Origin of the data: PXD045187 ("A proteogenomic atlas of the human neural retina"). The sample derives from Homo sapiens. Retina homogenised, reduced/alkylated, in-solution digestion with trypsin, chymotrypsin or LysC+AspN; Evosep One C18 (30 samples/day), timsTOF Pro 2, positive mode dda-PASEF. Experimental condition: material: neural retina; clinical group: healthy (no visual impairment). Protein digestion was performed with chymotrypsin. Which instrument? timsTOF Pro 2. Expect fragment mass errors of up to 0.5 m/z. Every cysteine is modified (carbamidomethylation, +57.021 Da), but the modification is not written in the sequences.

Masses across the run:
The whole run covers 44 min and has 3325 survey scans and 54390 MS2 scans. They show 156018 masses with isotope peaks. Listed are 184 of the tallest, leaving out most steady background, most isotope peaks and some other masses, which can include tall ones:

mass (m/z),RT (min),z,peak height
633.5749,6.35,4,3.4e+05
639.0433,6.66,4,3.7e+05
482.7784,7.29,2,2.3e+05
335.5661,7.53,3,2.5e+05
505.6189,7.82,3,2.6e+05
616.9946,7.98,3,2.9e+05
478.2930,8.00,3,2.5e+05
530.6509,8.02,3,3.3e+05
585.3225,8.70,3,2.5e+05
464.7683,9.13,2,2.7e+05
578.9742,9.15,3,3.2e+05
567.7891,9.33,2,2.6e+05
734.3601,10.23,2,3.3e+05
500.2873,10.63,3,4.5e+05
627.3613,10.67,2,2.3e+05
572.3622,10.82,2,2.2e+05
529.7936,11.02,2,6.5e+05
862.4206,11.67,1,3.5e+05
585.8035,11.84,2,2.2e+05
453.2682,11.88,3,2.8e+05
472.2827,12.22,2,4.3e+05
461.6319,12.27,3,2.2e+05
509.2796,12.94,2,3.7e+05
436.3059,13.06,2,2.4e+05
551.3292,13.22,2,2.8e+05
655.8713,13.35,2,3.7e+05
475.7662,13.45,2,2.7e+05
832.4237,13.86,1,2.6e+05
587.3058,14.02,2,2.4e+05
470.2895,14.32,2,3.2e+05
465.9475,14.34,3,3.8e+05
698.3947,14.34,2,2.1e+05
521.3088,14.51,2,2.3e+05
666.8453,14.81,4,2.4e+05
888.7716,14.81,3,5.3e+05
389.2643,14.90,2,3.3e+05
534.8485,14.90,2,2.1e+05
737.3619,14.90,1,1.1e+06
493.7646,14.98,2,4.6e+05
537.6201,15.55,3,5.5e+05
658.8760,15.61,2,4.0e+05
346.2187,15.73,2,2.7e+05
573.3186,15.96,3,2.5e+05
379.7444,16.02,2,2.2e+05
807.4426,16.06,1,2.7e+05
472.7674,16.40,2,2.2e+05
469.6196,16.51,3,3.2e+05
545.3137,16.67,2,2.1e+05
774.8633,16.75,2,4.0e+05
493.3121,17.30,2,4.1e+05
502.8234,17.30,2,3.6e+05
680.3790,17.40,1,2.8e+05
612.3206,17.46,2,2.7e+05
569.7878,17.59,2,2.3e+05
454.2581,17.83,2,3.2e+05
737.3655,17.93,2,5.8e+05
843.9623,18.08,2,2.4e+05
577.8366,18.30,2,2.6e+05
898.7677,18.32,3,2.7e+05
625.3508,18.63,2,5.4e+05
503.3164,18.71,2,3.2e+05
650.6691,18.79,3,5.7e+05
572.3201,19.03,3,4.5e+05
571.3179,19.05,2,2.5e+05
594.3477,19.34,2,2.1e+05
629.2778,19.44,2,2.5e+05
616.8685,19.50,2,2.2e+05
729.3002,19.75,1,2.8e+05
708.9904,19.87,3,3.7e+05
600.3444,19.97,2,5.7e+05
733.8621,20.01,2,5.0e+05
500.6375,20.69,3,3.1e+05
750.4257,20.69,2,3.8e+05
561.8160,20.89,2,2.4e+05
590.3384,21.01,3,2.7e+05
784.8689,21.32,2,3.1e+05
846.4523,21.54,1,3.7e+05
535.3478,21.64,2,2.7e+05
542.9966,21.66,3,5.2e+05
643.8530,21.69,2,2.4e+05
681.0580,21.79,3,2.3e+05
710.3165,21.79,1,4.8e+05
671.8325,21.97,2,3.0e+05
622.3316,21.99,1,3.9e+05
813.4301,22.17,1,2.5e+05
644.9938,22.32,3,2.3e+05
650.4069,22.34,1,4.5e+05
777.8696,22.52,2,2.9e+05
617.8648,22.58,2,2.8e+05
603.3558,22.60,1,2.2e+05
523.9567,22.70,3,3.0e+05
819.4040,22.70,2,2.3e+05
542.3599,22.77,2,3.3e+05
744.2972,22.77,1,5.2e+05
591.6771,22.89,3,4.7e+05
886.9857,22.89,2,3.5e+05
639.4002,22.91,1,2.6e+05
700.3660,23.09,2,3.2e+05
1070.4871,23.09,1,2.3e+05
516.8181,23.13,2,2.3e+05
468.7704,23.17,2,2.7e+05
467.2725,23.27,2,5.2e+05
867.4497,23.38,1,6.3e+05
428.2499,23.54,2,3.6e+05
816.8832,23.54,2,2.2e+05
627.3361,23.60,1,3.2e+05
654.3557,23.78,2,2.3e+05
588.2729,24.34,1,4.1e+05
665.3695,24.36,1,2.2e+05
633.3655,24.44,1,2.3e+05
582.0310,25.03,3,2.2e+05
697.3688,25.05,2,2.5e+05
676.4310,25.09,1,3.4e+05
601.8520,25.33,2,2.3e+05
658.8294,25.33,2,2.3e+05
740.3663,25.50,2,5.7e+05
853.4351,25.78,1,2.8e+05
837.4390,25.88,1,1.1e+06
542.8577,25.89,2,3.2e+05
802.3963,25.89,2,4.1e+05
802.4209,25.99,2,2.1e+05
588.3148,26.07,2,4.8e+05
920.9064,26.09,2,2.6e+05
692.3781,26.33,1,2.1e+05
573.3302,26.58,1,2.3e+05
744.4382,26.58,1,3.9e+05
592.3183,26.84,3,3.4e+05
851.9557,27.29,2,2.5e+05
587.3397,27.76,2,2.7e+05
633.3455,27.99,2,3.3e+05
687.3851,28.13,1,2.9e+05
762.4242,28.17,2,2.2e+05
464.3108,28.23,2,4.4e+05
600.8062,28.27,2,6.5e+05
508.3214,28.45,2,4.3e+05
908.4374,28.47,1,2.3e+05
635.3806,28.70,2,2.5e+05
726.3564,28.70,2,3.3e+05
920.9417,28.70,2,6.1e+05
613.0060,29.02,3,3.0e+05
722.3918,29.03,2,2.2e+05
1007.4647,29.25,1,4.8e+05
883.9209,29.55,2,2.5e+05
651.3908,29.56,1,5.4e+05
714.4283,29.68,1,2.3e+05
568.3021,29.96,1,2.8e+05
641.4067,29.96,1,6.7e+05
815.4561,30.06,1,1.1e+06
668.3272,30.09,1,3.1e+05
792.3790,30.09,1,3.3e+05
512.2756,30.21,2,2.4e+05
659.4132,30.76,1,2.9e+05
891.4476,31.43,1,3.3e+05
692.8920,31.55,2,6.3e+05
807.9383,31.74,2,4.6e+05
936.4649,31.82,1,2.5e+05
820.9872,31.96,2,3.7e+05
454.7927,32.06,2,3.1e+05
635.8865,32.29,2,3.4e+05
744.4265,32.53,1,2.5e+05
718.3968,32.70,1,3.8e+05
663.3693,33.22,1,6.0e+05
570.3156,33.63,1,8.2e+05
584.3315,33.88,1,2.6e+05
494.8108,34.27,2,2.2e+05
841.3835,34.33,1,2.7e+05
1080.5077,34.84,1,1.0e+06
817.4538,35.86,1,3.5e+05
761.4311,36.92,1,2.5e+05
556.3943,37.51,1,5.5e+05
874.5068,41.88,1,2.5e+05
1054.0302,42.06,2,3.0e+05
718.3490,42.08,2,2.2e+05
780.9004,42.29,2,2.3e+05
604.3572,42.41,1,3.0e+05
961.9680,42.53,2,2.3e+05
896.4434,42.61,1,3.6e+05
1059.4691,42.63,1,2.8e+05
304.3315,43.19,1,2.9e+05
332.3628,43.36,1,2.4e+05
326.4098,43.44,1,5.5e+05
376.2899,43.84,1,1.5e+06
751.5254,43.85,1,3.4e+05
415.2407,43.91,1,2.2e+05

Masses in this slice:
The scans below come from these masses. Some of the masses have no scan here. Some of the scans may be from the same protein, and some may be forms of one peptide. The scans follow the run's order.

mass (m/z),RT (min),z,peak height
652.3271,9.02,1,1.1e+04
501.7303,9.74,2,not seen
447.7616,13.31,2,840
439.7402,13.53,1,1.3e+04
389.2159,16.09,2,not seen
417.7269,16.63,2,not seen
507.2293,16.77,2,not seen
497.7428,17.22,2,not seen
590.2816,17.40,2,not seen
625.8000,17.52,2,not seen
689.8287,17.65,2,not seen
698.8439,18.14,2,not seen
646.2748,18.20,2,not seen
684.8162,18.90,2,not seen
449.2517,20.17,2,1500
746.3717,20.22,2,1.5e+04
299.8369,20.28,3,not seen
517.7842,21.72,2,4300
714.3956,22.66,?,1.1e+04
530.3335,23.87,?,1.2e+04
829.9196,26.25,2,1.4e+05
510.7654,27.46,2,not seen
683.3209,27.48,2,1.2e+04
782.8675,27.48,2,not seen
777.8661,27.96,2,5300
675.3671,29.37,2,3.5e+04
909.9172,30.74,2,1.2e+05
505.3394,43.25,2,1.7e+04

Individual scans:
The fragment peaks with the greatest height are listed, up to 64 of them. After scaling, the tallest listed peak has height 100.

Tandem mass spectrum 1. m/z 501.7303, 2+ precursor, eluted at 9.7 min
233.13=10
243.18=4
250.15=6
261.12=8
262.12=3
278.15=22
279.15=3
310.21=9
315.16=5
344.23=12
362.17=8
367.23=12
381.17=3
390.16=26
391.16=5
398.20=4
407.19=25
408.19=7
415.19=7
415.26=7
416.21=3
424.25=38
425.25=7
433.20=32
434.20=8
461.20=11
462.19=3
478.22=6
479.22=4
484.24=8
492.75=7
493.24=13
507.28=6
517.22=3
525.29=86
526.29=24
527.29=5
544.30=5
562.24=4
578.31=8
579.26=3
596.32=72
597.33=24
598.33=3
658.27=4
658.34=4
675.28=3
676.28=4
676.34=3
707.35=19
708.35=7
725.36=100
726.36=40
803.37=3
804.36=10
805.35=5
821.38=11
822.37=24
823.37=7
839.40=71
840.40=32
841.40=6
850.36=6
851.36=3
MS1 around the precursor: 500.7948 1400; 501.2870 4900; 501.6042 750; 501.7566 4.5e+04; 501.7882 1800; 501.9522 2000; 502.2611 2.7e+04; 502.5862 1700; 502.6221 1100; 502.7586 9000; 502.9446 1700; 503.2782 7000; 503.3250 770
Suggested sequence: YNEATGGKY (secure, 99%)
From: Tubulin beta-4B chain (TUBB4B, P68371) (or a close relative)
Annotation:
- y2, 310.21
- y3, 367.23
- y4, 424.25
- y5, 525.29
- y6, 596.32
- y7, 725.36
- y8, 839.40
- b2, 278.15
- b3, 407.19
- b4, 478.22
- b8, 821.38
- y5-H2O, 507.28
- y6-H2O, 578.31
- y7-H2O, 707.35
- y8-NH3, 822.37
- b2-NH3, 261.12
- b3-NH3, 390.16
- b4-NH3, 461.20
- b5-NH3, 562.24
- b7-H2O, 675.28
- b7-NH3, 676.28
- b8-H2O, 803.37
- b8-NH3, 804.36
- a2, 250.15
- b3-NH3 iso1, 391.16
- b3 iso1, 408.19
- y4 iso1, 425.25
- b4-NH3 iso1, 462.19
- y5 iso1, 526.29
- y6 iso1, 597.33
- y7 iso1, 726.36
- b8-NH3 iso1, 805.35
- y8-NH3 iso1, 823.37
- y8 iso1, 840.40

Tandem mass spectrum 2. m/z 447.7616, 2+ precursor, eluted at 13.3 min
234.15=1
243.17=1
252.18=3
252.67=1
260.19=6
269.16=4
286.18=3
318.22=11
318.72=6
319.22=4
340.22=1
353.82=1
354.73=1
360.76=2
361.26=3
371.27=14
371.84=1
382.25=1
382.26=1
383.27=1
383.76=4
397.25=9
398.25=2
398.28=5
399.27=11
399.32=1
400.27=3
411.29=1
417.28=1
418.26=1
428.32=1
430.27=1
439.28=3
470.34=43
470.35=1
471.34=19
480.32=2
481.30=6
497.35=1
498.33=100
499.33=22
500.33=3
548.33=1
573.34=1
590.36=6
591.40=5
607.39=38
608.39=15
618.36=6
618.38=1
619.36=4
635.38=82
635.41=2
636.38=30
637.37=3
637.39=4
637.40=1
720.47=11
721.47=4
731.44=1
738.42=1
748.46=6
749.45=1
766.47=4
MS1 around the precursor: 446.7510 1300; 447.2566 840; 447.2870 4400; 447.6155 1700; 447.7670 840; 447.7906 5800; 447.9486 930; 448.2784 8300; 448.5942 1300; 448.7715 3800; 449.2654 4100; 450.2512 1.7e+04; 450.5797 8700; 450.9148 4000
Suggested sequence: REIVHIQ (uncertain, 50%) / REIVHLQ (uncertain, 50%)
The I/L forms fit the peaks equally well.
From: Tubulin beta-4B chain (TUBB4B, P68371) (or a close relative)
Annotation (best match):
- y2, 260.19
- y3, 397.25
- b2, 286.18
- b3, 399.27
- b4, 498.33
- b5, 635.38
- b5++, 318.22
- b6, 748.46
- b2-NH3, 269.16
- b4-H2O, 480.32
- b4-NH3, 481.30
- b5-NH3, 618.36
- a3, 371.27
- a4, 470.34
- a5, 607.39
- y6-H2O or a6, 720.47
- y3 iso1, 398.25
- b4 iso1, 499.33
- b6 iso1, 749.45

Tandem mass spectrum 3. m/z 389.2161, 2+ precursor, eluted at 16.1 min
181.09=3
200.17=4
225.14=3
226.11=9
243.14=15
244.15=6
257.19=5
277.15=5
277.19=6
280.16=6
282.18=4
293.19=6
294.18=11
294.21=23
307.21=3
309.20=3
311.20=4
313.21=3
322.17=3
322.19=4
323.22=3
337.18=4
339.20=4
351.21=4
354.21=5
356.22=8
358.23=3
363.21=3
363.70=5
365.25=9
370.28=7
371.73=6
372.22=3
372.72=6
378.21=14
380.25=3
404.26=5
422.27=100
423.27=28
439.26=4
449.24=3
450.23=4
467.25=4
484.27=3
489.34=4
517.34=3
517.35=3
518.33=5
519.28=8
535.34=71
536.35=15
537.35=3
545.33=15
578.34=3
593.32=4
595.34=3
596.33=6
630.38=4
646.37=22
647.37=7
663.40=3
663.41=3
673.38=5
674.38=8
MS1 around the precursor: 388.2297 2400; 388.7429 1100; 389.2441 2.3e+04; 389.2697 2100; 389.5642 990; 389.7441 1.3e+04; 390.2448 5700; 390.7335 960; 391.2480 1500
Suggested sequence: NQIGAKF (secure, 99%)
From: Tubulin beta-4B chain (TUBB4B, P68371) (or a close relative)
Annotation:
- y2, 294.21
- y3, 365.25
- y4, 422.27
- y5, 535.34
- y6, 663.41
- b2, 243.14
- b3, 356.22
- b5, 484.27
- y2-NH3, 277.19
- y5-NH3, 518.33
- y6-NH3, 646.37
- b2-H2O, 225.14
- b2-NH3, 226.11
- b3-NH3, 339.20
- b5-NH3, 467.25
- b6-NH3, 595.34
- y4 iso1, 423.27
- y5 iso1, 536.35
- y6-NH3 iso1, 647.37

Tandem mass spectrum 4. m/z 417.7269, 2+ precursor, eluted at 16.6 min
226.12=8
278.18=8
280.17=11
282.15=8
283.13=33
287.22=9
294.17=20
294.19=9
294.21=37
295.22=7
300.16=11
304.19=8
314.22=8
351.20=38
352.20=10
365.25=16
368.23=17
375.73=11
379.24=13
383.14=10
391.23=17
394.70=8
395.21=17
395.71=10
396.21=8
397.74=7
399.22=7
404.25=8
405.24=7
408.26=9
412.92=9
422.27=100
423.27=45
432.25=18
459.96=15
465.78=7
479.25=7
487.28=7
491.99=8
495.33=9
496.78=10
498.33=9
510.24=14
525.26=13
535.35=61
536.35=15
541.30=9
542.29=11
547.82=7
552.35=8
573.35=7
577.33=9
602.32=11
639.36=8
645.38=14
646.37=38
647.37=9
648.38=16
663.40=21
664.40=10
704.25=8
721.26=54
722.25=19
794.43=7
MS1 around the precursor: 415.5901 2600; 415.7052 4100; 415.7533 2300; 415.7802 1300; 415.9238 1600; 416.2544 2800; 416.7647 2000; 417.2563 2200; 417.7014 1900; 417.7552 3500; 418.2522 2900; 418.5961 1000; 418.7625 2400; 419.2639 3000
Against scan 3, the neutral mass is about 57.02 Da heavier. Recurring here: that scan's y2, y3, y4, y5 and y6. Shifted by that mass: that scan's b2 to 300.16 (b3 here), b5 to 541.30 (b6 here).
Suggested sequence: GNQIGAKF (secure, 99%)
From: Tubulin beta-4B chain (TUBB4B, P68371) (or a close relative)
Annotation:
- y2, 294.21
- y3, 365.25
- y4, 422.27
- y5, 535.35
- y6, 663.40
- b3, 300.16
- b6, 541.30
- y4-H2O, 404.25
- y6-NH3, 646.37
- b3-H2O, 282.15
- b3-NH3, 283.13
- b4-H2O, 395.21
- y5 iso1, 536.35
- y6-NH3 iso1, 647.37
- y6 iso1, 664.40

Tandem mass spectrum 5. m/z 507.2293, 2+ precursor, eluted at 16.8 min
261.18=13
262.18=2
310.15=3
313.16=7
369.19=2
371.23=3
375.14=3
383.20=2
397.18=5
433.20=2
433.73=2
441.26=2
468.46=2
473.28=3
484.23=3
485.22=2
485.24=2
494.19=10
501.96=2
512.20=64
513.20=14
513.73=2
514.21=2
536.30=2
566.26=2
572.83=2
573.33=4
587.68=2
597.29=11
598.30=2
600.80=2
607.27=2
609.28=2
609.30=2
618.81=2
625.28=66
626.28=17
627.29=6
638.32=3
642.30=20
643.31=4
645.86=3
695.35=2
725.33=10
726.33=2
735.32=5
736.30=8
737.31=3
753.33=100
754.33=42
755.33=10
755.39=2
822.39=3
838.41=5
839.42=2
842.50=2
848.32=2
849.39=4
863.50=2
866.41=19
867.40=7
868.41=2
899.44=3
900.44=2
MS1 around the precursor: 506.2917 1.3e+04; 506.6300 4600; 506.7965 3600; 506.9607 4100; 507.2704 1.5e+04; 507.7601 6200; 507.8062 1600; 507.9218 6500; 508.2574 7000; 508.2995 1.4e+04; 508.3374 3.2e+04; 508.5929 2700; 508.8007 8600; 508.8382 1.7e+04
Suggested sequence: HGDSDLQLE (secure, 99%)
From: Tubulin beta-4B chain (TUBB4B, P68371) (or a close relative)
Annotation:
- y2, 261.18
- b3, 310.15
- b4, 397.18
- b5, 512.20
- b6, 625.28
- b7, 753.33
- b8, 866.41
- y3-H2O, 371.23
- b5-H2O, 494.19
- b7-H2O, 735.32
- b7-NH3, 736.30
- b8-NH3, 849.39
- a6, 597.29
- a7, 725.33
- a8, 838.41
- b5 iso1, 513.20
- b6 iso1, 626.28
- b7-NH3 iso1, 737.31
- b7 iso1, 754.33
- b8 iso1, 867.40

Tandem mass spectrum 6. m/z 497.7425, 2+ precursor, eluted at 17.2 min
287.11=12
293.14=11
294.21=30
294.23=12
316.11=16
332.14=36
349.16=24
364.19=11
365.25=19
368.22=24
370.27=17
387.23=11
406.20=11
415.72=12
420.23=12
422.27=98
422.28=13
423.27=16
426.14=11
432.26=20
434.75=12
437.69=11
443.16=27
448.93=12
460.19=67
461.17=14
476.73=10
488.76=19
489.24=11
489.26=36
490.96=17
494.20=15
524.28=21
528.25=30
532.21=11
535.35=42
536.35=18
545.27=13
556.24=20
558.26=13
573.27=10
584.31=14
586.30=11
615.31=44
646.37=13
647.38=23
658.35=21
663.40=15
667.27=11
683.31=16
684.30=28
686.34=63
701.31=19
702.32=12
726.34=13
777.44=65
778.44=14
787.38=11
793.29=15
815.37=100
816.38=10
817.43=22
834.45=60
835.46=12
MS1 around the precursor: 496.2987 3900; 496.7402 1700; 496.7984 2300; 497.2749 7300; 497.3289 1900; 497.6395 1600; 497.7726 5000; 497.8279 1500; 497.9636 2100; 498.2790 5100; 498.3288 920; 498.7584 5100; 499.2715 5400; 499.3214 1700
Relative to scan 4, this peptide measures about 160.03 Da heavier. The peaks in common include that scan's y2, y3, y4, y5 and y6. Moved by the same mass: that scan's b3 to 460.19 (b4 here), b6 to 701.31 (b7 here).
Suggested sequence: CGNQIGAKF (secure, 99%)
From: Tubulin beta-4B chain (TUBB4B, P68371) (or a close relative)
Annotation:
- y2, 294.21
- y3, 365.25
- y4, 422.27
- y5, 535.35
- y6, 663.40
- y7, 777.44
- y8, 834.45
- b3, 332.14
- b4, 460.19
- b5, 573.27
- b7, 701.31
- y6-NH3, 646.37
- y8-NH3, 817.43
- b4-NH3, 443.16
- b5-NH3, 556.24
- b7-H2O, 683.31
- b7-NH3, 684.30
- precursor-H2O++, 488.76
- b4 iso1, 461.17
- y5 iso1, 536.35
- y7 iso1, 778.44
- y8 iso1, 835.46

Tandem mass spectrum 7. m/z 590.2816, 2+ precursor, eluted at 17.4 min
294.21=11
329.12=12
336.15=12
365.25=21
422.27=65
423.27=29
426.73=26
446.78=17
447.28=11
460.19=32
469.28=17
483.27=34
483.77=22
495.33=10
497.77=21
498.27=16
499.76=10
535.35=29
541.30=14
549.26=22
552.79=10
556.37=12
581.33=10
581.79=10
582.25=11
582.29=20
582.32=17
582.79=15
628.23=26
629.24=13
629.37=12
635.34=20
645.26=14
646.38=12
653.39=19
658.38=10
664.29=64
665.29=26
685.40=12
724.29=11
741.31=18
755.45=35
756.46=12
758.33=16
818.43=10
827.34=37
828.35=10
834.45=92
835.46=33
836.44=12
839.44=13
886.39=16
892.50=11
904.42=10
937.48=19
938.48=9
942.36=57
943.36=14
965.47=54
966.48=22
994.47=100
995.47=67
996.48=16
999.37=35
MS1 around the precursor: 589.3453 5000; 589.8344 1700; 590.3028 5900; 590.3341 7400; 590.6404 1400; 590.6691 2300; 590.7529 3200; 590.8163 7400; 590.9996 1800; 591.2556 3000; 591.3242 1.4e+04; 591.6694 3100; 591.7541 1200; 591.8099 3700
Relative to scan 6, this peptide measures about 185.08 Da heavier. Shared peaks include that scan's y2, y3, y4, y5 and y8. Moved by the same mass: that scan's b4 to 645.26 (b6 here), b5 to 758.33 (b7 here), b7 to 886.39 (b9 here).
Suggested sequence: GQCGNQIGAKF (secure, 99%)
From: Tubulin beta-4B chain (TUBB4B, P68371) (or a close relative)
Annotation:
- y2, 294.21
- y3, 365.25
- y4, 422.27
- y5, 535.35
- y8, 834.45
- y9, 994.47
- y9++, 497.77
- b6, 645.26
- b7, 758.33
- b9, 886.39
- b3-NH3, 329.12
- b6-NH3, 628.23
- b7-NH3, 741.31
- precursor-H2O++, 581.33
- b6-NH3 iso1, 629.24
- y8 iso1, 835.46
- y9 iso1, 995.47

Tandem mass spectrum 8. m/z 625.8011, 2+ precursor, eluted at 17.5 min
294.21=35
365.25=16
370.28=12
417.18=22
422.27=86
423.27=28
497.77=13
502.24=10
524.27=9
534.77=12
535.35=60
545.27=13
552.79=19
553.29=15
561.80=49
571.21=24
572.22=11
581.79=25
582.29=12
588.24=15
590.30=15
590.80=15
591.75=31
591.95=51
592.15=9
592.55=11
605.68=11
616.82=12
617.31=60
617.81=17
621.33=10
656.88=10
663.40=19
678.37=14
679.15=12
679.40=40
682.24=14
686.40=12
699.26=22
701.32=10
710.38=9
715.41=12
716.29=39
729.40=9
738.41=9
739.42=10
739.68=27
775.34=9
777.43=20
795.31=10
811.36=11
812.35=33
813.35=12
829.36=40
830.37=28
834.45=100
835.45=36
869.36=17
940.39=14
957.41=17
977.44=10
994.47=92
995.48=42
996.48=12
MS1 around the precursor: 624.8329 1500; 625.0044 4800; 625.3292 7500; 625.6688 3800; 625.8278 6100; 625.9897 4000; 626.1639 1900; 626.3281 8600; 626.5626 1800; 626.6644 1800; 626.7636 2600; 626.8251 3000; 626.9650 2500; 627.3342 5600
Compared with scan 7, the neutral mass is about 71.04 Da heavier. Shared peaks include scan 7's y2, y3, y4, y5, y8, y9 and y9++. Shifted by that mass: scan 7's b6 to 716.29 (b7 here), b7 to 829.36 (b8 here), b9 to 957.41 (b10 here).
Suggested sequence: AGQCGNQIGAKF (secure, 99%)
From: Tubulin beta-4B chain (TUBB4B, P68371) (or a close relative)
Annotation:
- y2, 294.21
- y3, 365.25
- y4, 422.27
- y5, 535.35
- y6, 663.40
- y7, 777.43
- y8, 834.45
- y9, 994.47
- y9++, 497.77
- y10++, 561.80
- y11++, 590.30
- b4, 417.18
- b6, 588.24
- b7, 716.29
- b8, 829.36
- b10, 957.41
- y9-NH3, 977.44
- b6-NH3, 571.21
- b7-NH3, 699.26
- b8-H2O, 811.36
- b8-NH3, 812.35
- b9-NH3, 869.36
- b10-NH3, 940.39
- precursor-H2O++, 616.82
- y4 iso1, 423.27
- b6-NH3 iso1, 572.22
- b8-NH3 iso1, 813.35
- b8 iso1, 830.37
- y8 iso1, 835.45
- y9 iso1, 995.48

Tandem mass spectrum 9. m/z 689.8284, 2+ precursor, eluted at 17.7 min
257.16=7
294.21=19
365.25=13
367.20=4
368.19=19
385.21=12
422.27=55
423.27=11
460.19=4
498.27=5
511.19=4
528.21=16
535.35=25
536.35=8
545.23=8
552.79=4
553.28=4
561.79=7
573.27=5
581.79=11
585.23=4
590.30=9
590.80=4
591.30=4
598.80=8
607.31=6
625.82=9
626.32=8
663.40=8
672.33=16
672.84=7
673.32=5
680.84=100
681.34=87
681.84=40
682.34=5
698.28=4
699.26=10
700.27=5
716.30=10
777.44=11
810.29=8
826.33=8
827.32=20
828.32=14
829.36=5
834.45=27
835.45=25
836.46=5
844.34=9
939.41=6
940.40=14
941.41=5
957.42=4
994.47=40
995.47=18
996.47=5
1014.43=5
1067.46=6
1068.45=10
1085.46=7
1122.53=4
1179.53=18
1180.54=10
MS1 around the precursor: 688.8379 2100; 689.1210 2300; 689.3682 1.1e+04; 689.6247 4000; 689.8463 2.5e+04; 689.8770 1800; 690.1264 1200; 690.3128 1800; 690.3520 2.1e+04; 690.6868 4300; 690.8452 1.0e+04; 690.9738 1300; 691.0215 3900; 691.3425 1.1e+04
Against scan 8, this peptide measures about 128.05 Da heavier. Recurring here: scan 8's y4, y5, y6, y7, y8, y9, y10++ and y11++. Moved by the same mass: that scan's b4 to 545.23 (b5 here), b6 to 716.30 (b7 here), b7 to 844.34 (b8 here), b8 to 957.42 (b9 here), b10 to 1085.46 (b11 here).
Suggested sequence: QAGQCGNQIGAKF (secure, 99%)
From: Tubulin beta-4B chain (TUBB4B, P68371) (or a close relative)
Annotation:
- y2, 294.21
- y3, 365.25
- y4, 422.27
- y5, 535.35
- y6, 663.40
- y7, 777.44
- y8, 834.45
- y9, 994.47
- y10, 1122.53
- y10++, 561.79
- y11, 1179.53
- y11++, 590.30
- y12++, 625.82
- b3, 257.16
- b4, 385.21
- b5, 545.23
- b7, 716.30
- b8, 844.34
- b9, 957.42
- b10, 1014.43
- b11, 1085.46
- b12++, 607.31
- b4-H2O, 367.20
- b4-NH3, 368.19
- b5-NH3, 528.21
- b6-NH3, 585.23
- b7-H2O, 698.28
- b7-NH3, 699.26
- b8-H2O, 826.33
- b8-NH3, 827.32
- b9-H2O, 939.41
- b9-NH3, 940.40
- b11-H2O, 1067.46
- b11-NH3, 1068.45
- precursor-H2O++, 680.84
- y4 iso1, 423.27
- y5 iso1, 536.35
- b7-NH3 iso1, 700.27
- b9-NH3 iso1, 941.41
- y9 iso1, 995.47
- y11 iso1, 1180.54

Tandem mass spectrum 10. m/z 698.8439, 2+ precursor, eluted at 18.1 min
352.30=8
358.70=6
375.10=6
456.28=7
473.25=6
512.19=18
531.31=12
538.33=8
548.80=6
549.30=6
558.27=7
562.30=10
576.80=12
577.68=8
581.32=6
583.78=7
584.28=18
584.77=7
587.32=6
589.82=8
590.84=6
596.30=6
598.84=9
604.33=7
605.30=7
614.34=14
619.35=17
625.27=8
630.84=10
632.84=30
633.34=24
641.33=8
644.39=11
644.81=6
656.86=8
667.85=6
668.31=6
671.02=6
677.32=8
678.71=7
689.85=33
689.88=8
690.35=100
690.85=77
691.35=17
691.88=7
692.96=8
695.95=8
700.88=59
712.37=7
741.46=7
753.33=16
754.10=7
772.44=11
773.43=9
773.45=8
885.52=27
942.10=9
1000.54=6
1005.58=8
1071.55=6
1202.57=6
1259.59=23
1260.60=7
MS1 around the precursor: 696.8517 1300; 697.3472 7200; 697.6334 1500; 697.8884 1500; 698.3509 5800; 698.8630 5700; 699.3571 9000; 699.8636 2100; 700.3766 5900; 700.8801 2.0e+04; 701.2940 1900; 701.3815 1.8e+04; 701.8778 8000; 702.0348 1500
Against scan 5, the neutral mass is about 383.23 Da heavier. Recurring here: that scan's b5, b6 and b7. Shifted by that mass: scan 5's y2 to 644.39 (y5 here).
Suggested sequence: HGDSDLQLERIN (secure, 99%)
From: Tubulin beta-4B chain (TUBB4B, P68371) (or a close relative)
Annotation:
- y4, 531.31
- y5, 644.39
- y6, 772.44
- y7, 885.52
- y8, 1000.54
- y10, 1202.57
- y11, 1259.59
- b5, 512.19
- b6, 625.27
- b7, 753.33
- b11++, 632.84
- precursor-H2O++, 689.85
- y11 iso1, 1260.60

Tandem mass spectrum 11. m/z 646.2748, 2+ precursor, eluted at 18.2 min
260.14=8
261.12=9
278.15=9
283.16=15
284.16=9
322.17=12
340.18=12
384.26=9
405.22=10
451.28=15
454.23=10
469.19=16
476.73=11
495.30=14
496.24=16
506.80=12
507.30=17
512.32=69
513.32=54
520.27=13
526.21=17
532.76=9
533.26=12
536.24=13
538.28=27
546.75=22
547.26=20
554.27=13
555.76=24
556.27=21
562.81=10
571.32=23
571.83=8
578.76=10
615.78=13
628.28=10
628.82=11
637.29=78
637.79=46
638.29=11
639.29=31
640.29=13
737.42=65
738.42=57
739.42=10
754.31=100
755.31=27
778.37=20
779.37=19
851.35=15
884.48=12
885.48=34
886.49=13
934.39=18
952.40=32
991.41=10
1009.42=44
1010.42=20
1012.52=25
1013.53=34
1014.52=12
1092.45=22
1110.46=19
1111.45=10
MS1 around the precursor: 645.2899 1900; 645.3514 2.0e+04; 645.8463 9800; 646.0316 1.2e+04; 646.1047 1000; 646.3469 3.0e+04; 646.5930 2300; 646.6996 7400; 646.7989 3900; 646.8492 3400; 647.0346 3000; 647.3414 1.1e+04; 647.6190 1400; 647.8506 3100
Suggested sequence: SDEHGIDPTGTY (secure, 99%)
From: Tubulin beta-4B chain (TUBB4B, P68371) (or a close relative)
Annotation:
- y2, 283.16
- y3, 340.18
- y5, 538.28
- b4, 469.19
- b5, 526.21
- b6, 639.29
- b7, 754.31
- b8, 851.35
- b9, 952.40
- b10, 1009.42
- b11, 1110.46
- y3-H2O, 322.17
- y5-H2O, 520.27
- b9-H2O, 934.39
- b10-H2O, 991.41
- b11-H2O, 1092.45
- precursor-H2O++, 637.29
- b6 iso1, 640.29
- b7 iso1, 755.31
- b10 iso1, 1010.42
- b11 iso1, 1111.45

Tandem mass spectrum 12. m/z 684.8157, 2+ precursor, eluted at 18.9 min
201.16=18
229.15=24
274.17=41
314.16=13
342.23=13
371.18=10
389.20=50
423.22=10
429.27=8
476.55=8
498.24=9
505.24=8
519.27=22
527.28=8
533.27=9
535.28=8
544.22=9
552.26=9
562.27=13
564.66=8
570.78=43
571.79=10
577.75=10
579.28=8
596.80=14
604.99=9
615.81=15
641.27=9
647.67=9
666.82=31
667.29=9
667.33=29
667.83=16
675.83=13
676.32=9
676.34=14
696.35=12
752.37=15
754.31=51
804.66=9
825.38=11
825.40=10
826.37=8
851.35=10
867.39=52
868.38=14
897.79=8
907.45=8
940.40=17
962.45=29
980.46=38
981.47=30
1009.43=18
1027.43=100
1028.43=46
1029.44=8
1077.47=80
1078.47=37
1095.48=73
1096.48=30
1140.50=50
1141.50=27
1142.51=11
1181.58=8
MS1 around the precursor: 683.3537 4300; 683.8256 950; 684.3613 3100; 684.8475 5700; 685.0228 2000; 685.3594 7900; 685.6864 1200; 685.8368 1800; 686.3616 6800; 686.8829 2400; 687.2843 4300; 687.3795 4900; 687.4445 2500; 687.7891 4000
Suggested sequence: EVISDEHGIDPTG (secure, 99%)
From: Tubulin beta-4B chain (TUBB4B, P68371) (or a close relative)
Annotation:
- y3, 274.17
- y4, 389.20
- y7, 696.35
- y8, 825.38
- y9, 940.40
- y10, 1027.43
- y11, 1140.50
- y11++, 570.78
- b2, 229.15
- b3, 342.23
- b4, 429.27
- b5, 544.22
- b8, 867.39
- b9, 980.46
- b10, 1095.48
- y4-H2O, 371.18
- y10-H2O, 1009.43
- b9-H2O, 962.45
- b10-H2O, 1077.47
- a2, 201.16
- a3, 314.16
- precursor-H2O++, 675.83
- b8 iso1, 868.38
- b9 iso1, 981.47
- y10 iso1, 1028.43
- b10-H2O iso1, 1078.47
- b10 iso1, 1096.48
- y11 iso1, 1141.50

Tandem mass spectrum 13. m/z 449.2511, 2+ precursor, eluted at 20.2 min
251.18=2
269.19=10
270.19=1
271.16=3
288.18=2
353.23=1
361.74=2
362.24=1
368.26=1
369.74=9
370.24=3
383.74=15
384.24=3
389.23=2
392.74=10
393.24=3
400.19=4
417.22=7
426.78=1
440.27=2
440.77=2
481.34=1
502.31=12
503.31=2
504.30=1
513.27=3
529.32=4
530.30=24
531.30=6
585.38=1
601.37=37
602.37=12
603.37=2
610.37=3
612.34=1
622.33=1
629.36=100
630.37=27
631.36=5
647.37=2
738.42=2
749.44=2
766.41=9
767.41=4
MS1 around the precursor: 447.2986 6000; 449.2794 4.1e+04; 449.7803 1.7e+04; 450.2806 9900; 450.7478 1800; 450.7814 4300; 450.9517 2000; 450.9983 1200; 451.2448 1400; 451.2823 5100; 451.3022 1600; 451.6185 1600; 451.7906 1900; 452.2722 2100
Suggested sequence: MREIVHL (uncertain, 50%) / MREIVHI (uncertain, 50%)
The I/L forms fit the peaks equally well.
From: Tubulin beta-4B chain (TUBB4B, P68371) (or a close relative)
Annotation (best match):
- y2, 269.19
- y3, 368.26
- y5, 610.37
- b2, 288.18
- b3, 417.22
- b4, 530.30
- b5, 629.36
- y2-H2O, 251.18
- b2-NH3, 271.16
- b3-NH3, 400.19
- b4-NH3, 513.27
- a3, 389.23
- a4, 502.31
- a5, 601.37
- a6, 738.42
- y6++ or b6++, 383.74
- b6 or y6, 766.41
- precursor-H2O++, 440.27
- b4 iso1, 531.30
- b5 iso1, 630.37

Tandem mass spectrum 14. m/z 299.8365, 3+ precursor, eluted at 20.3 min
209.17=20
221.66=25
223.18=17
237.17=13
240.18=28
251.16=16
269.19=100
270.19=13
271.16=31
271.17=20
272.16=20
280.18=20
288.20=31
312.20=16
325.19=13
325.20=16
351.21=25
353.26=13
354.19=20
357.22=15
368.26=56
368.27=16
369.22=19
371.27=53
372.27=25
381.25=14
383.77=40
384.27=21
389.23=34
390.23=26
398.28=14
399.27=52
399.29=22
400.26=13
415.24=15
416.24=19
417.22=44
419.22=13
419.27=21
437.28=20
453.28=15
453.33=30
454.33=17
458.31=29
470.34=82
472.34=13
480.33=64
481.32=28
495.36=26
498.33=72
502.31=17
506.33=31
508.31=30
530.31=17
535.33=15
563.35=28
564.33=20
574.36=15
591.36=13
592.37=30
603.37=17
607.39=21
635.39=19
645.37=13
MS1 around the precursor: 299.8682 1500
Suggested sequence: MREIVHI (uncertain, 50%) / MREIVHL (uncertain, 50%)
The I/L forms fit the peaks equally well.
From: Tubulin beta-4B chain (TUBB4B, P68371) (or a close relative)
Annotation (best match):
- y2, 269.19
- y3, 368.26
- b2, 288.20
- b3, 417.22
- b4, 530.31
- y2-H2O, 251.16
- b2-NH3, 271.16
- a3, 389.23
- y6++ or b6++, 383.77

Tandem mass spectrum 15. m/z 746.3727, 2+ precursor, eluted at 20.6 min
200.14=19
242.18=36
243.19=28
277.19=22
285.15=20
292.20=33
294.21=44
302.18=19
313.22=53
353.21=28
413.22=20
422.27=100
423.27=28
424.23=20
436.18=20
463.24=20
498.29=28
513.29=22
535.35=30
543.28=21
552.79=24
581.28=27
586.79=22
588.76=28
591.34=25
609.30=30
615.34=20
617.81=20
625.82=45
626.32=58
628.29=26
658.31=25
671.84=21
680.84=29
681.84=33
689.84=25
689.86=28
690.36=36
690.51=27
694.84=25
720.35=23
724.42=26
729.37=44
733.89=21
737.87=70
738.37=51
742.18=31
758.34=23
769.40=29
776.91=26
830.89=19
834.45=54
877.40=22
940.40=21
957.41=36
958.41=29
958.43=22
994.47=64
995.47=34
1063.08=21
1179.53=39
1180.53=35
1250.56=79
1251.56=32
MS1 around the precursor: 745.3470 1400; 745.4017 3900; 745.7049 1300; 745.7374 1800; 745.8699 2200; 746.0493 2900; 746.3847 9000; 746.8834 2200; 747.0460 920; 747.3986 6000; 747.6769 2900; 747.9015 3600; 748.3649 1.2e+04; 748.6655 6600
Suggested sequence: IQAGQCGNQIGAKF (uncertain, 50%) / LQAGQCGNQIGAKF (uncertain, 50%)
The I/L forms fit the peaks equally well.
From: Tubulin beta-4B chain (TUBB4B, P68371) (or a close relative)
Annotation (best match):
- y2, 294.21
- y4, 422.27
- y5, 535.35
- y8, 834.45
- y9, 994.47
- y11, 1179.53
- y12, 1250.56
- y12++, 625.82
- y13++, 689.86
- b2, 242.18
- b3, 313.22
- b5, 498.29
- b6, 658.31
- b9, 957.41
- y2-NH3, 277.19
- b4-NH3, 353.21
- b9-NH3, 940.40
- a3, 285.15
- y4 iso1, 423.27
- y9 iso1, 995.47
- y11 iso1, 1180.53
- y12 iso1, 1251.56

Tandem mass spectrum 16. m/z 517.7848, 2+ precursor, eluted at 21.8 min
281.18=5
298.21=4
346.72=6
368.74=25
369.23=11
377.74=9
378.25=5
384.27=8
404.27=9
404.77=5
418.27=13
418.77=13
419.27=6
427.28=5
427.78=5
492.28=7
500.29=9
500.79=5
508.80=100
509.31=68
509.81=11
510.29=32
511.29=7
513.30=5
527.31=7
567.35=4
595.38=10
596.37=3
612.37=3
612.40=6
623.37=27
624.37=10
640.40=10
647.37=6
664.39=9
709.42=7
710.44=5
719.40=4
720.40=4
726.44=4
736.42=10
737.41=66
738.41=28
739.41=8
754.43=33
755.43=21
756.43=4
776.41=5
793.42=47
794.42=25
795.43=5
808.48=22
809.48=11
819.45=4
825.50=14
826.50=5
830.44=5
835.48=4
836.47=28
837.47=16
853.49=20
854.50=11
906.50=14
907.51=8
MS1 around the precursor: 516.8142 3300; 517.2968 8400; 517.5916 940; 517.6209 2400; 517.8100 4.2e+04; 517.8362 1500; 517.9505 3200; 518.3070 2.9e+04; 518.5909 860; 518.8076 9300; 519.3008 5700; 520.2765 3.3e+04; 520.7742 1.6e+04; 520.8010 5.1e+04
Suggested sequence: QLERINVY (secure, 99%)
From: Tubulin beta-4B chain (TUBB4B, P68371) (or a close relative)
Annotation:
- y2, 281.18
- y5, 664.39
- y6, 793.42
- y7, 906.50
- b4, 527.31
- b5, 640.40
- b6, 754.43
- b7, 853.49
- y5-NH3, 647.37
- y6-NH3, 776.41
- b5-NH3, 623.37
- b6-H2O, 736.42
- b6-NH3, 737.41
- b7-H2O, 835.48
- b7-NH3, 836.47
- a5, 612.40
- a6, 726.44
- precursor-H2O++, 508.80
- b5-NH3 iso1, 624.37
- b6-NH3 iso1, 738.41
- b6 iso1, 755.43
- y6 iso1, 794.42
- b7-NH3 iso1, 837.47
- b7 iso1, 854.50
- y7 iso1, 907.51

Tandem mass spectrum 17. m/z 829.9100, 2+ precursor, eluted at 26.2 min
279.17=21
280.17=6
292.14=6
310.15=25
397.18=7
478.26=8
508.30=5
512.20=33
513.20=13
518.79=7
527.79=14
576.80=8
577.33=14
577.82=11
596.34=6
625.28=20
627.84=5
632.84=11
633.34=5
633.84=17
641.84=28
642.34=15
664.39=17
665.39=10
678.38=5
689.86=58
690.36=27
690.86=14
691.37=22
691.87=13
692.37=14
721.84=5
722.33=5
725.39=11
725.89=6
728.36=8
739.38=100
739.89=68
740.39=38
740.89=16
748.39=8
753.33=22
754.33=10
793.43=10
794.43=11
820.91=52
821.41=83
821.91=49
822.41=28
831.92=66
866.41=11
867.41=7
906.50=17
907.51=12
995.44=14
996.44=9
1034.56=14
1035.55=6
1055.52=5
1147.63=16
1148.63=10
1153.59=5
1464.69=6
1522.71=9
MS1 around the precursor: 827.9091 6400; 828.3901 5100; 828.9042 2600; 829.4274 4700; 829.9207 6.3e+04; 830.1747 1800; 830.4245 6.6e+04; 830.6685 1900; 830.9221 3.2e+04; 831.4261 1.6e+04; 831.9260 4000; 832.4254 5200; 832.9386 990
Compared with scan 10, the neutral mass is about 262.13 Da heavier. The peaks in common include that scan's b5, b6, b7 and b11++. Shifted by that mass: that scan's y4 to 793.43 (y6 here), y5 to 906.50 (y7 here), y6 to 1034.56 (y8 here), y7 to 1147.63 (y9 here), y10 to 1464.69 (y12 here).
Suggested sequence: HGDSDLQLERINVY (secure, 99%)
From: Tubulin beta-4B chain (TUBB4B, P68371) (or a close relative)
Annotation:
- y4, 508.30
- y5, 664.39
- y6, 793.43
- y7, 906.50
- y8, 1034.56
- y9, 1147.63
- y12, 1464.69
- b3, 310.15
- b4, 397.18
- b5, 512.20
- b6, 625.28
- b7, 753.33
- b8, 866.41
- b9, 995.44
- b11++, 632.84
- b12++, 689.86
- b13++, 739.38
- b3-H2O, 292.14
- precursor-H2O++, 820.91
- b5 iso1, 513.20
- b7 iso1, 754.33
- b8 iso1, 867.41
- y7 iso1, 907.51
- b9 iso1, 996.44
- y8 iso1, 1035.55
- y9 iso1, 1148.63

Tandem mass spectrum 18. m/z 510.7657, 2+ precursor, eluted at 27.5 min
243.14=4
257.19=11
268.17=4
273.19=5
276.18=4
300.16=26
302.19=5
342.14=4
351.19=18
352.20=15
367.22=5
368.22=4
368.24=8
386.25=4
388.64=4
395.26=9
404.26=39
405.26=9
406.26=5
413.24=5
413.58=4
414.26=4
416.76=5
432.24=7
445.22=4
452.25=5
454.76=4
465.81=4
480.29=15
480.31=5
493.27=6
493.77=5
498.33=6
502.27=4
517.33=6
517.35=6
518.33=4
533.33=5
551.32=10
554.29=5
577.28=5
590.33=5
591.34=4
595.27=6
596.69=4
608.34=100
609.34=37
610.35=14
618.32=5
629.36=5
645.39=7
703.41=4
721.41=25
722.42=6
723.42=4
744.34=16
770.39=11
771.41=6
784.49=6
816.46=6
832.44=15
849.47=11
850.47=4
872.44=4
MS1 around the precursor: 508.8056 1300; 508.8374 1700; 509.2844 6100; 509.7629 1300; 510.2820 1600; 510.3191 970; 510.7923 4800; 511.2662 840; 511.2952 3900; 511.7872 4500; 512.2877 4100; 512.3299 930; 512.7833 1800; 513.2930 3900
Compared with scan 4, the neutral mass is about 186.08 Da heavier. The peaks in common include that scan's b3. Shifted by that mass: that scan's y2 to 480.29 (y3 here), y3 to 551.32 (y4 here), y4 to 608.34 (y5 here), y5 to 721.41 (y6 here), y6 to 849.47 (y7 here).
Suggested sequence: GNQIGAKFW (secure, 99%)
From: Tubulin beta-4B chain (TUBB4B, P68371) (or a close relative)
Annotation:
- y2, 352.20
- y3, 480.29
- y4, 551.32
- y5, 608.34
- y6, 721.41
- y7, 849.47
- b3, 300.16
- b4, 413.24
- b8, 816.46
- y4-H2O, 533.33
- y5-H2O, 590.33
- y7-NH3, 832.44
- b4-H2O, 395.26
- b5-H2O, 452.25
- y5 iso1, 609.34
- y6 iso1, 722.42
- y7 iso1, 850.47

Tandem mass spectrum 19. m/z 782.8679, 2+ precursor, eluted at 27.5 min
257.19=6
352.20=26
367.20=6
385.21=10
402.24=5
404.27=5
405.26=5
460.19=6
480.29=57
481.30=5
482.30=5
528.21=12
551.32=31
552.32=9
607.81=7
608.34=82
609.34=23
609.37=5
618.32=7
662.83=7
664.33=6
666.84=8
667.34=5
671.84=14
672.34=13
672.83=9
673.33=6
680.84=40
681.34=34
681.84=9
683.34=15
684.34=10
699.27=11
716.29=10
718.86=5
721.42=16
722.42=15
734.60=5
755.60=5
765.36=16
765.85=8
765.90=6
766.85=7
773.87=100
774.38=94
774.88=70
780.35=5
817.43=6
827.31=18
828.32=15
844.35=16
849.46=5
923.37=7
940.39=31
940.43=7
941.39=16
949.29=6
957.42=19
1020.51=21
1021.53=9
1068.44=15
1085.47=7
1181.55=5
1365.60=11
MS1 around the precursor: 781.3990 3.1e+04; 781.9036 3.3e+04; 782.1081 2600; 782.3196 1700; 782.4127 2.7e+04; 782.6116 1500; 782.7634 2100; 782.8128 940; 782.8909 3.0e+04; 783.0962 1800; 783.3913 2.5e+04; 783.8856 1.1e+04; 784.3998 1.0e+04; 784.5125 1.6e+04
Against scan 9, the neutral mass is about 186.08 Da heavier. Recurring here: scan 9's b3, b4, b7, b8, b9 and b11. Shifted by that mass: that scan's y2 to 480.29 (y3 here), y3 to 551.32 (y4 here), y4 to 608.34 (y5 here), y5 to 721.42 (y6 here), y6 to 849.46 (y7 here).
Suggested sequence: QAGQCGNQIGAKFW (secure, 99%)
From: Tubulin beta-4B chain (TUBB4B, P68371) (or a close relative)
Annotation:
- y2, 352.20
- y3, 480.29
- y4, 551.32
- y5, 608.34
- y6, 721.42
- y7, 849.46
- y9, 1020.51
- y12, 1365.60
- y12++, 683.34
- y13++, 718.86
- b3, 257.19
- b4, 385.21
- b7, 716.29
- b8, 844.35
- b9, 957.42
- b11, 1085.47
- b13++, 680.84
- b4-H2O, 367.20
- b5-NH3, 528.21
- b7-NH3, 699.27
- b8-NH3, 827.31
- b9-NH3, 940.39
- b11-NH3, 1068.44
- precursor-H2O++, 773.87
- y3 iso1, 481.30
- y4 iso1, 552.32
- y5 iso1, 609.34
- y9 iso1, 1021.53

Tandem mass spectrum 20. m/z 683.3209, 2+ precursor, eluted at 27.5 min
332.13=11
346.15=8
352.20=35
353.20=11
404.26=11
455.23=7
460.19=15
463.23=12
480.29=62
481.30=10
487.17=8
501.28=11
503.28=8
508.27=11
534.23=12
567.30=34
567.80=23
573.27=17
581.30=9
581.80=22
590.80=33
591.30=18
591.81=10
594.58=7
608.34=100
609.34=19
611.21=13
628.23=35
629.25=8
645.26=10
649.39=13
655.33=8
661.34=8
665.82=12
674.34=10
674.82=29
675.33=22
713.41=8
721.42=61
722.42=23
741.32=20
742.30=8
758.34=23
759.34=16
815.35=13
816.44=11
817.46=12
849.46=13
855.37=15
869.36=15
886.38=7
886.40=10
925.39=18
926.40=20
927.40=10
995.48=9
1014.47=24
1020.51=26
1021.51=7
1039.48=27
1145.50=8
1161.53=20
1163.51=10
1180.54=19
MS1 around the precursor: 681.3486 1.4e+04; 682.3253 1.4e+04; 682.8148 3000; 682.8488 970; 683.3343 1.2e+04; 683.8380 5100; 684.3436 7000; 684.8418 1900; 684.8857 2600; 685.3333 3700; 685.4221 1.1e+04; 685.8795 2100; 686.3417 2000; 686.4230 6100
Against scan 7, this peptide measures about 186.08 Da heavier. The peaks in common include scan 7's b6, b7 and b9. Moved by the same mass: scan 7's y2 to 480.29 (y3 here), y4 to 608.34 (y5 here), y5 to 721.42 (y6 here), y8 to 1020.51 (y9 here), y9 to 1180.54 (y10 here).
Suggested sequence: GQCGNQIGAKFW (secure, 99%)
From: Tubulin beta-4B chain (TUBB4B, P68371) (or a close relative)
Annotation:
- y2, 352.20
- y3, 480.29
- y5, 608.34
- y6, 721.42
- y7, 849.46
- y9, 1020.51
- y10, 1180.54
- y10++, 590.80
- b3, 346.15
- b6, 645.26
- b7, 758.34
- b8, 815.35
- b9, 886.40
- b10, 1014.47
- b11, 1161.53
- y3-NH3, 463.23
- y4-NH3, 534.23
- y10-NH3, 1163.51
- b6-NH3, 628.23
- b7-NH3, 741.32
- b9-NH3, 869.36
- precursor-H2O++, 674.34
- y2 iso1, 353.20
- y3 iso1, 481.30
- y5 iso1, 609.34
- b6-NH3 iso1, 629.25
- y6 iso1, 722.42
- b7-NH3 iso1, 742.30
- y9 iso1, 1021.51

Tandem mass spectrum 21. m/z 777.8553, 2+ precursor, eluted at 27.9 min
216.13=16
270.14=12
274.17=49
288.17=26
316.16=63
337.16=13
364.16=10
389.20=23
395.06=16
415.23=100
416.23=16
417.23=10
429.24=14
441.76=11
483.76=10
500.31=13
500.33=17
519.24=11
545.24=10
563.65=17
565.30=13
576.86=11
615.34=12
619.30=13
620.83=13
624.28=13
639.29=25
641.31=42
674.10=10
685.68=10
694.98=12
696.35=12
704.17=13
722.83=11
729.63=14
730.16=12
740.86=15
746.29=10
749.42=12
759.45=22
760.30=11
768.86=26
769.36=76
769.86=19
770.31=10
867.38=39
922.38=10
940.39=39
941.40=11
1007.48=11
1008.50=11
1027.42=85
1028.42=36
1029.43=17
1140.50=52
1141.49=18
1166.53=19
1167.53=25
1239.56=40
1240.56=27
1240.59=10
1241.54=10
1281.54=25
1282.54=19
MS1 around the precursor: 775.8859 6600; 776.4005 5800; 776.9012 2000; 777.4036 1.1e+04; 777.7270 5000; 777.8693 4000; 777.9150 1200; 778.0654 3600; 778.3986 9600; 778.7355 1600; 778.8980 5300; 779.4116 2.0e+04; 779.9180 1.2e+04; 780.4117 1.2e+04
Compared with scan 12, this peptide measures about 186.08 Da heavier. Shared peaks include scan 12's y3, y4, y7, y9, y10 and y11. Moved by the same mass: that scan's b2 to 415.23 (b3 here), b4 to 615.34 (b5 here), b9 to 1166.53 (b10 here), b10 to 1281.54 (b11 here).
Suggested sequence: WEVISDEHGIDPTG (secure, 99%)
From: Tubulin beta-4B chain (TUBB4B, P68371) (or a close relative)
Annotation:
- y3, 274.17
- y4, 389.20
- y7, 696.35
- y9, 940.39
- y10, 1027.42
- y11, 1140.50
- y12, 1239.56
- b2, 316.16
- b3, 415.23
- b5, 615.34
- b10, 1166.53
- b11, 1281.54
- b11++, 641.31
- y9-H2O, 922.38
- a2, 288.17
- a4, 500.33
- precursor-H2O++, 768.86
- b3 iso1, 416.23
- y9 iso1, 941.40
- y10 iso1, 1028.42
- y11 iso1, 1141.49
- y12 iso1, 1240.56
- b11 iso1, 1282.54

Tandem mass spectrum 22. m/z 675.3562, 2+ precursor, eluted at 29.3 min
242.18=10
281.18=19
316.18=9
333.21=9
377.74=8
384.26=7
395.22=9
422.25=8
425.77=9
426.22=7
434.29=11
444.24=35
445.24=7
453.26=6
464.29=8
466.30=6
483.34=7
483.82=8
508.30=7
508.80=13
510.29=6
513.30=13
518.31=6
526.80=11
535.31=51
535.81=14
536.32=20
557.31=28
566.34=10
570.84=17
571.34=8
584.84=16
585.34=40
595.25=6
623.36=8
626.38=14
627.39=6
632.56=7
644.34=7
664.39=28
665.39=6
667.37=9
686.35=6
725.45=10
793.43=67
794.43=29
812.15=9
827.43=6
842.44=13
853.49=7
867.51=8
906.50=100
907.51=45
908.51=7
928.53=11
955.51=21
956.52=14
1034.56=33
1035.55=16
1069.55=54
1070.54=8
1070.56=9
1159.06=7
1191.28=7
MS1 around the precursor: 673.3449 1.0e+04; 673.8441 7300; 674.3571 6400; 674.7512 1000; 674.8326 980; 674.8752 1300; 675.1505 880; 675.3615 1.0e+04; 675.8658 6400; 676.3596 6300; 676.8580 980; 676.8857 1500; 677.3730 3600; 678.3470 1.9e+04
Compared with scan 17, this peptide measures about 309.11 Da lighter. The peaks in common include that scan's y4, y5, y6, y7 and y8. Shifted by that mass, divided by the ion's charge: scan 17's b6 to 316.18 (b3 here), b7 to 444.24 (b4 here), b8 to 557.31 (b5 here), b9 to 686.35 (b6 here), b12++ to 535.31 (b9++ here).
Suggested sequence: SDLQLERINVY (secure, 99%)
From: Tubulin beta-4B chain (TUBB4B, P68371) (or a close relative)
Annotation:
- y2, 281.18
- y3, 395.22
- y4, 508.30
- y5, 664.39
- y6, 793.43
- y7, 906.50
- y8, 1034.56
- b3, 316.18
- b4, 444.24
- b5, 557.31
- b6, 686.35
- b7, 842.44
- b8, 955.51
- b9, 1069.55
- b9++, 535.31
- b10++, 584.84
- y8-H2O++, 508.80
- b4-H2O, 426.22
- b4 iso1, 445.24
- y5 iso1, 665.39
- y6 iso1, 794.43
- y7 iso1, 907.51
- b8 iso1, 956.52
- y8 iso1, 1035.55
- b9 iso1, 1070.54

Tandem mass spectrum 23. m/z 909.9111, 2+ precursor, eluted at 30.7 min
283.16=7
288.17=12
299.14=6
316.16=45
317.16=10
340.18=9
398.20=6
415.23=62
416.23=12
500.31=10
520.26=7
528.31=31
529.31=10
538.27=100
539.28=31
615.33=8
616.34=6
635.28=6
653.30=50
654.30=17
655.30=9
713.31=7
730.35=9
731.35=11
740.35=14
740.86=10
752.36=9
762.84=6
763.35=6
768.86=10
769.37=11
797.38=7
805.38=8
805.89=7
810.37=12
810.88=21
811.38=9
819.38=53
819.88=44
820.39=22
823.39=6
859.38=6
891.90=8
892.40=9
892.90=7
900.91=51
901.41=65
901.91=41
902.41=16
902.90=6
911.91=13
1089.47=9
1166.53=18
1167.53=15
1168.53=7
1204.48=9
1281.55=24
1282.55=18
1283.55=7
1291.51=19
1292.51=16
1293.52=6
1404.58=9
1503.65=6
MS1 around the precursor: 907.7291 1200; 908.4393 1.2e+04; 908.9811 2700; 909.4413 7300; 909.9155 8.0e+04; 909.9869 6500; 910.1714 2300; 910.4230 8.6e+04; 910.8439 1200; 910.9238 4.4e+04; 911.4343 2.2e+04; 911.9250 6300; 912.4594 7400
Compared with scan 21, the neutral mass is about 264.11 Da heavier. Shared peaks include scan 21's b2, b3, b5, b10 and b11. Shifted by that mass: scan 21's y3 to 538.27 (y5 here), y4 to 653.30 (y6 here), y9 to 1204.48 (y11 here), y10 to 1291.51 (y12 here), y11 to 1404.58 (y13 here).
Suggested sequence: WEVISDEHGIDPTGTY (secure, 99%)
From: Tubulin beta-4B chain (TUBB4B, P68371) (or a close relative)
Annotation:
- y2, 283.16
- y3, 340.18
- y5, 538.27
- y6, 653.30
- y8, 823.39
- y10, 1089.47
- y11, 1204.48
- y12, 1291.51
- y13, 1404.58
- y14, 1503.65
- y14++, 752.36
- b2, 316.16
- b3, 415.23
- b4, 528.31
- b5, 615.33
- b6, 730.35
- b7, 859.38
- b10, 1166.53
- b11, 1281.55
- b13++, 740.35
- b14++, 768.86
- b15++, 819.38
- y5-H2O, 520.26
- y6-H2O, 635.28
- y8-H2O, 805.38
- b2-NH3, 299.14
- b3-NH3, 398.20
- b6-NH3, 713.31
- a2, 288.17
- a4, 500.31
- precursor-H2O++, 900.91
- b3 iso1, 416.23
- b4 iso1, 529.31
- y5 iso1, 539.28
- y6 iso1, 654.30
- b10 iso1, 1167.53
- b11 iso1, 1282.55
- y12 iso1, 1292.51

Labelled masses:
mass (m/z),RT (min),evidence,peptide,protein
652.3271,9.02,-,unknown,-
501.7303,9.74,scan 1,YNEATGGKY,TUBB4B (or a close relative)
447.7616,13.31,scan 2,REIVHIQ (I or L uncertain),TUBB4B (or a close relative)
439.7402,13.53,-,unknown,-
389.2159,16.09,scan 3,NQIGAKF,TUBB4B (or a close relative)
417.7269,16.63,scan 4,GNQIGAKF,TUBB4B (or a close relative)
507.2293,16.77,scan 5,HGDSDLQLE,TUBB4B (or a close relative)
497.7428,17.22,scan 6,CGNQIGAKF,TUBB4B (or a close relative)
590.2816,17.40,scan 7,GQCGNQIGAKF,TUBB4B (or a close relative)
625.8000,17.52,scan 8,AGQCGNQIGAKF,TUBB4B (or a close relative)
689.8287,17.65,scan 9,QAGQCGNQIGAKF,TUBB4B (or a close relative)
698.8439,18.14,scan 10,HGDSDLQLERIN,TUBB4B (or a close relative)
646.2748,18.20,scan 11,SDEHGIDPTGTY,TUBB4B (or a close relative)
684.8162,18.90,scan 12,EVISDEHGIDPTG,TUBB4B (or a close relative)
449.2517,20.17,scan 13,MREIVHL (I or L uncertain),TUBB4B (or a close relative)
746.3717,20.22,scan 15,IQAGQCGNQIGAKF (I or L uncertain),TUBB4B (or a close relative)
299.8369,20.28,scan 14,MREIVHI (I or L uncertain),TUBB4B (or a close relative)
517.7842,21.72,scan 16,QLERINVY,TUBB4B (or a close relative)
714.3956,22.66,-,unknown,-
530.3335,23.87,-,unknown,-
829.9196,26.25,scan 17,HGDSDLQLERINVY,TUBB4B (or a close relative)
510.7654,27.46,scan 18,GNQIGAKFW,TUBB4B (or a close relative)
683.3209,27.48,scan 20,GQCGNQIGAKFW,TUBB4B (or a close relative)
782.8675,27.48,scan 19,QAGQCGNQIGAKFW,TUBB4B (or a close relative)
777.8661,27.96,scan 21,WEVISDEHGIDPTG,TUBB4B (or a close relative)
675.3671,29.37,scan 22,SDLQLERINVY,TUBB4B (or a close relative)
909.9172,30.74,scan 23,WEVISDEHGIDPTGTY,TUBB4B (or a close relative)
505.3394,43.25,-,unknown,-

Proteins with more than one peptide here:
- Scans 1, 2, 3, 4, 5, 6, 7, 8, 9, 10, 11, 12, 13, 14, 15, 16, 17, 18, 19, 20, 21, 22 and 23: 23 peptides of Tubulin beta-4B chain (TUBB4B, P68371). These scans cover residues 1-59 of its 445 residues. Each could also come from a close relative.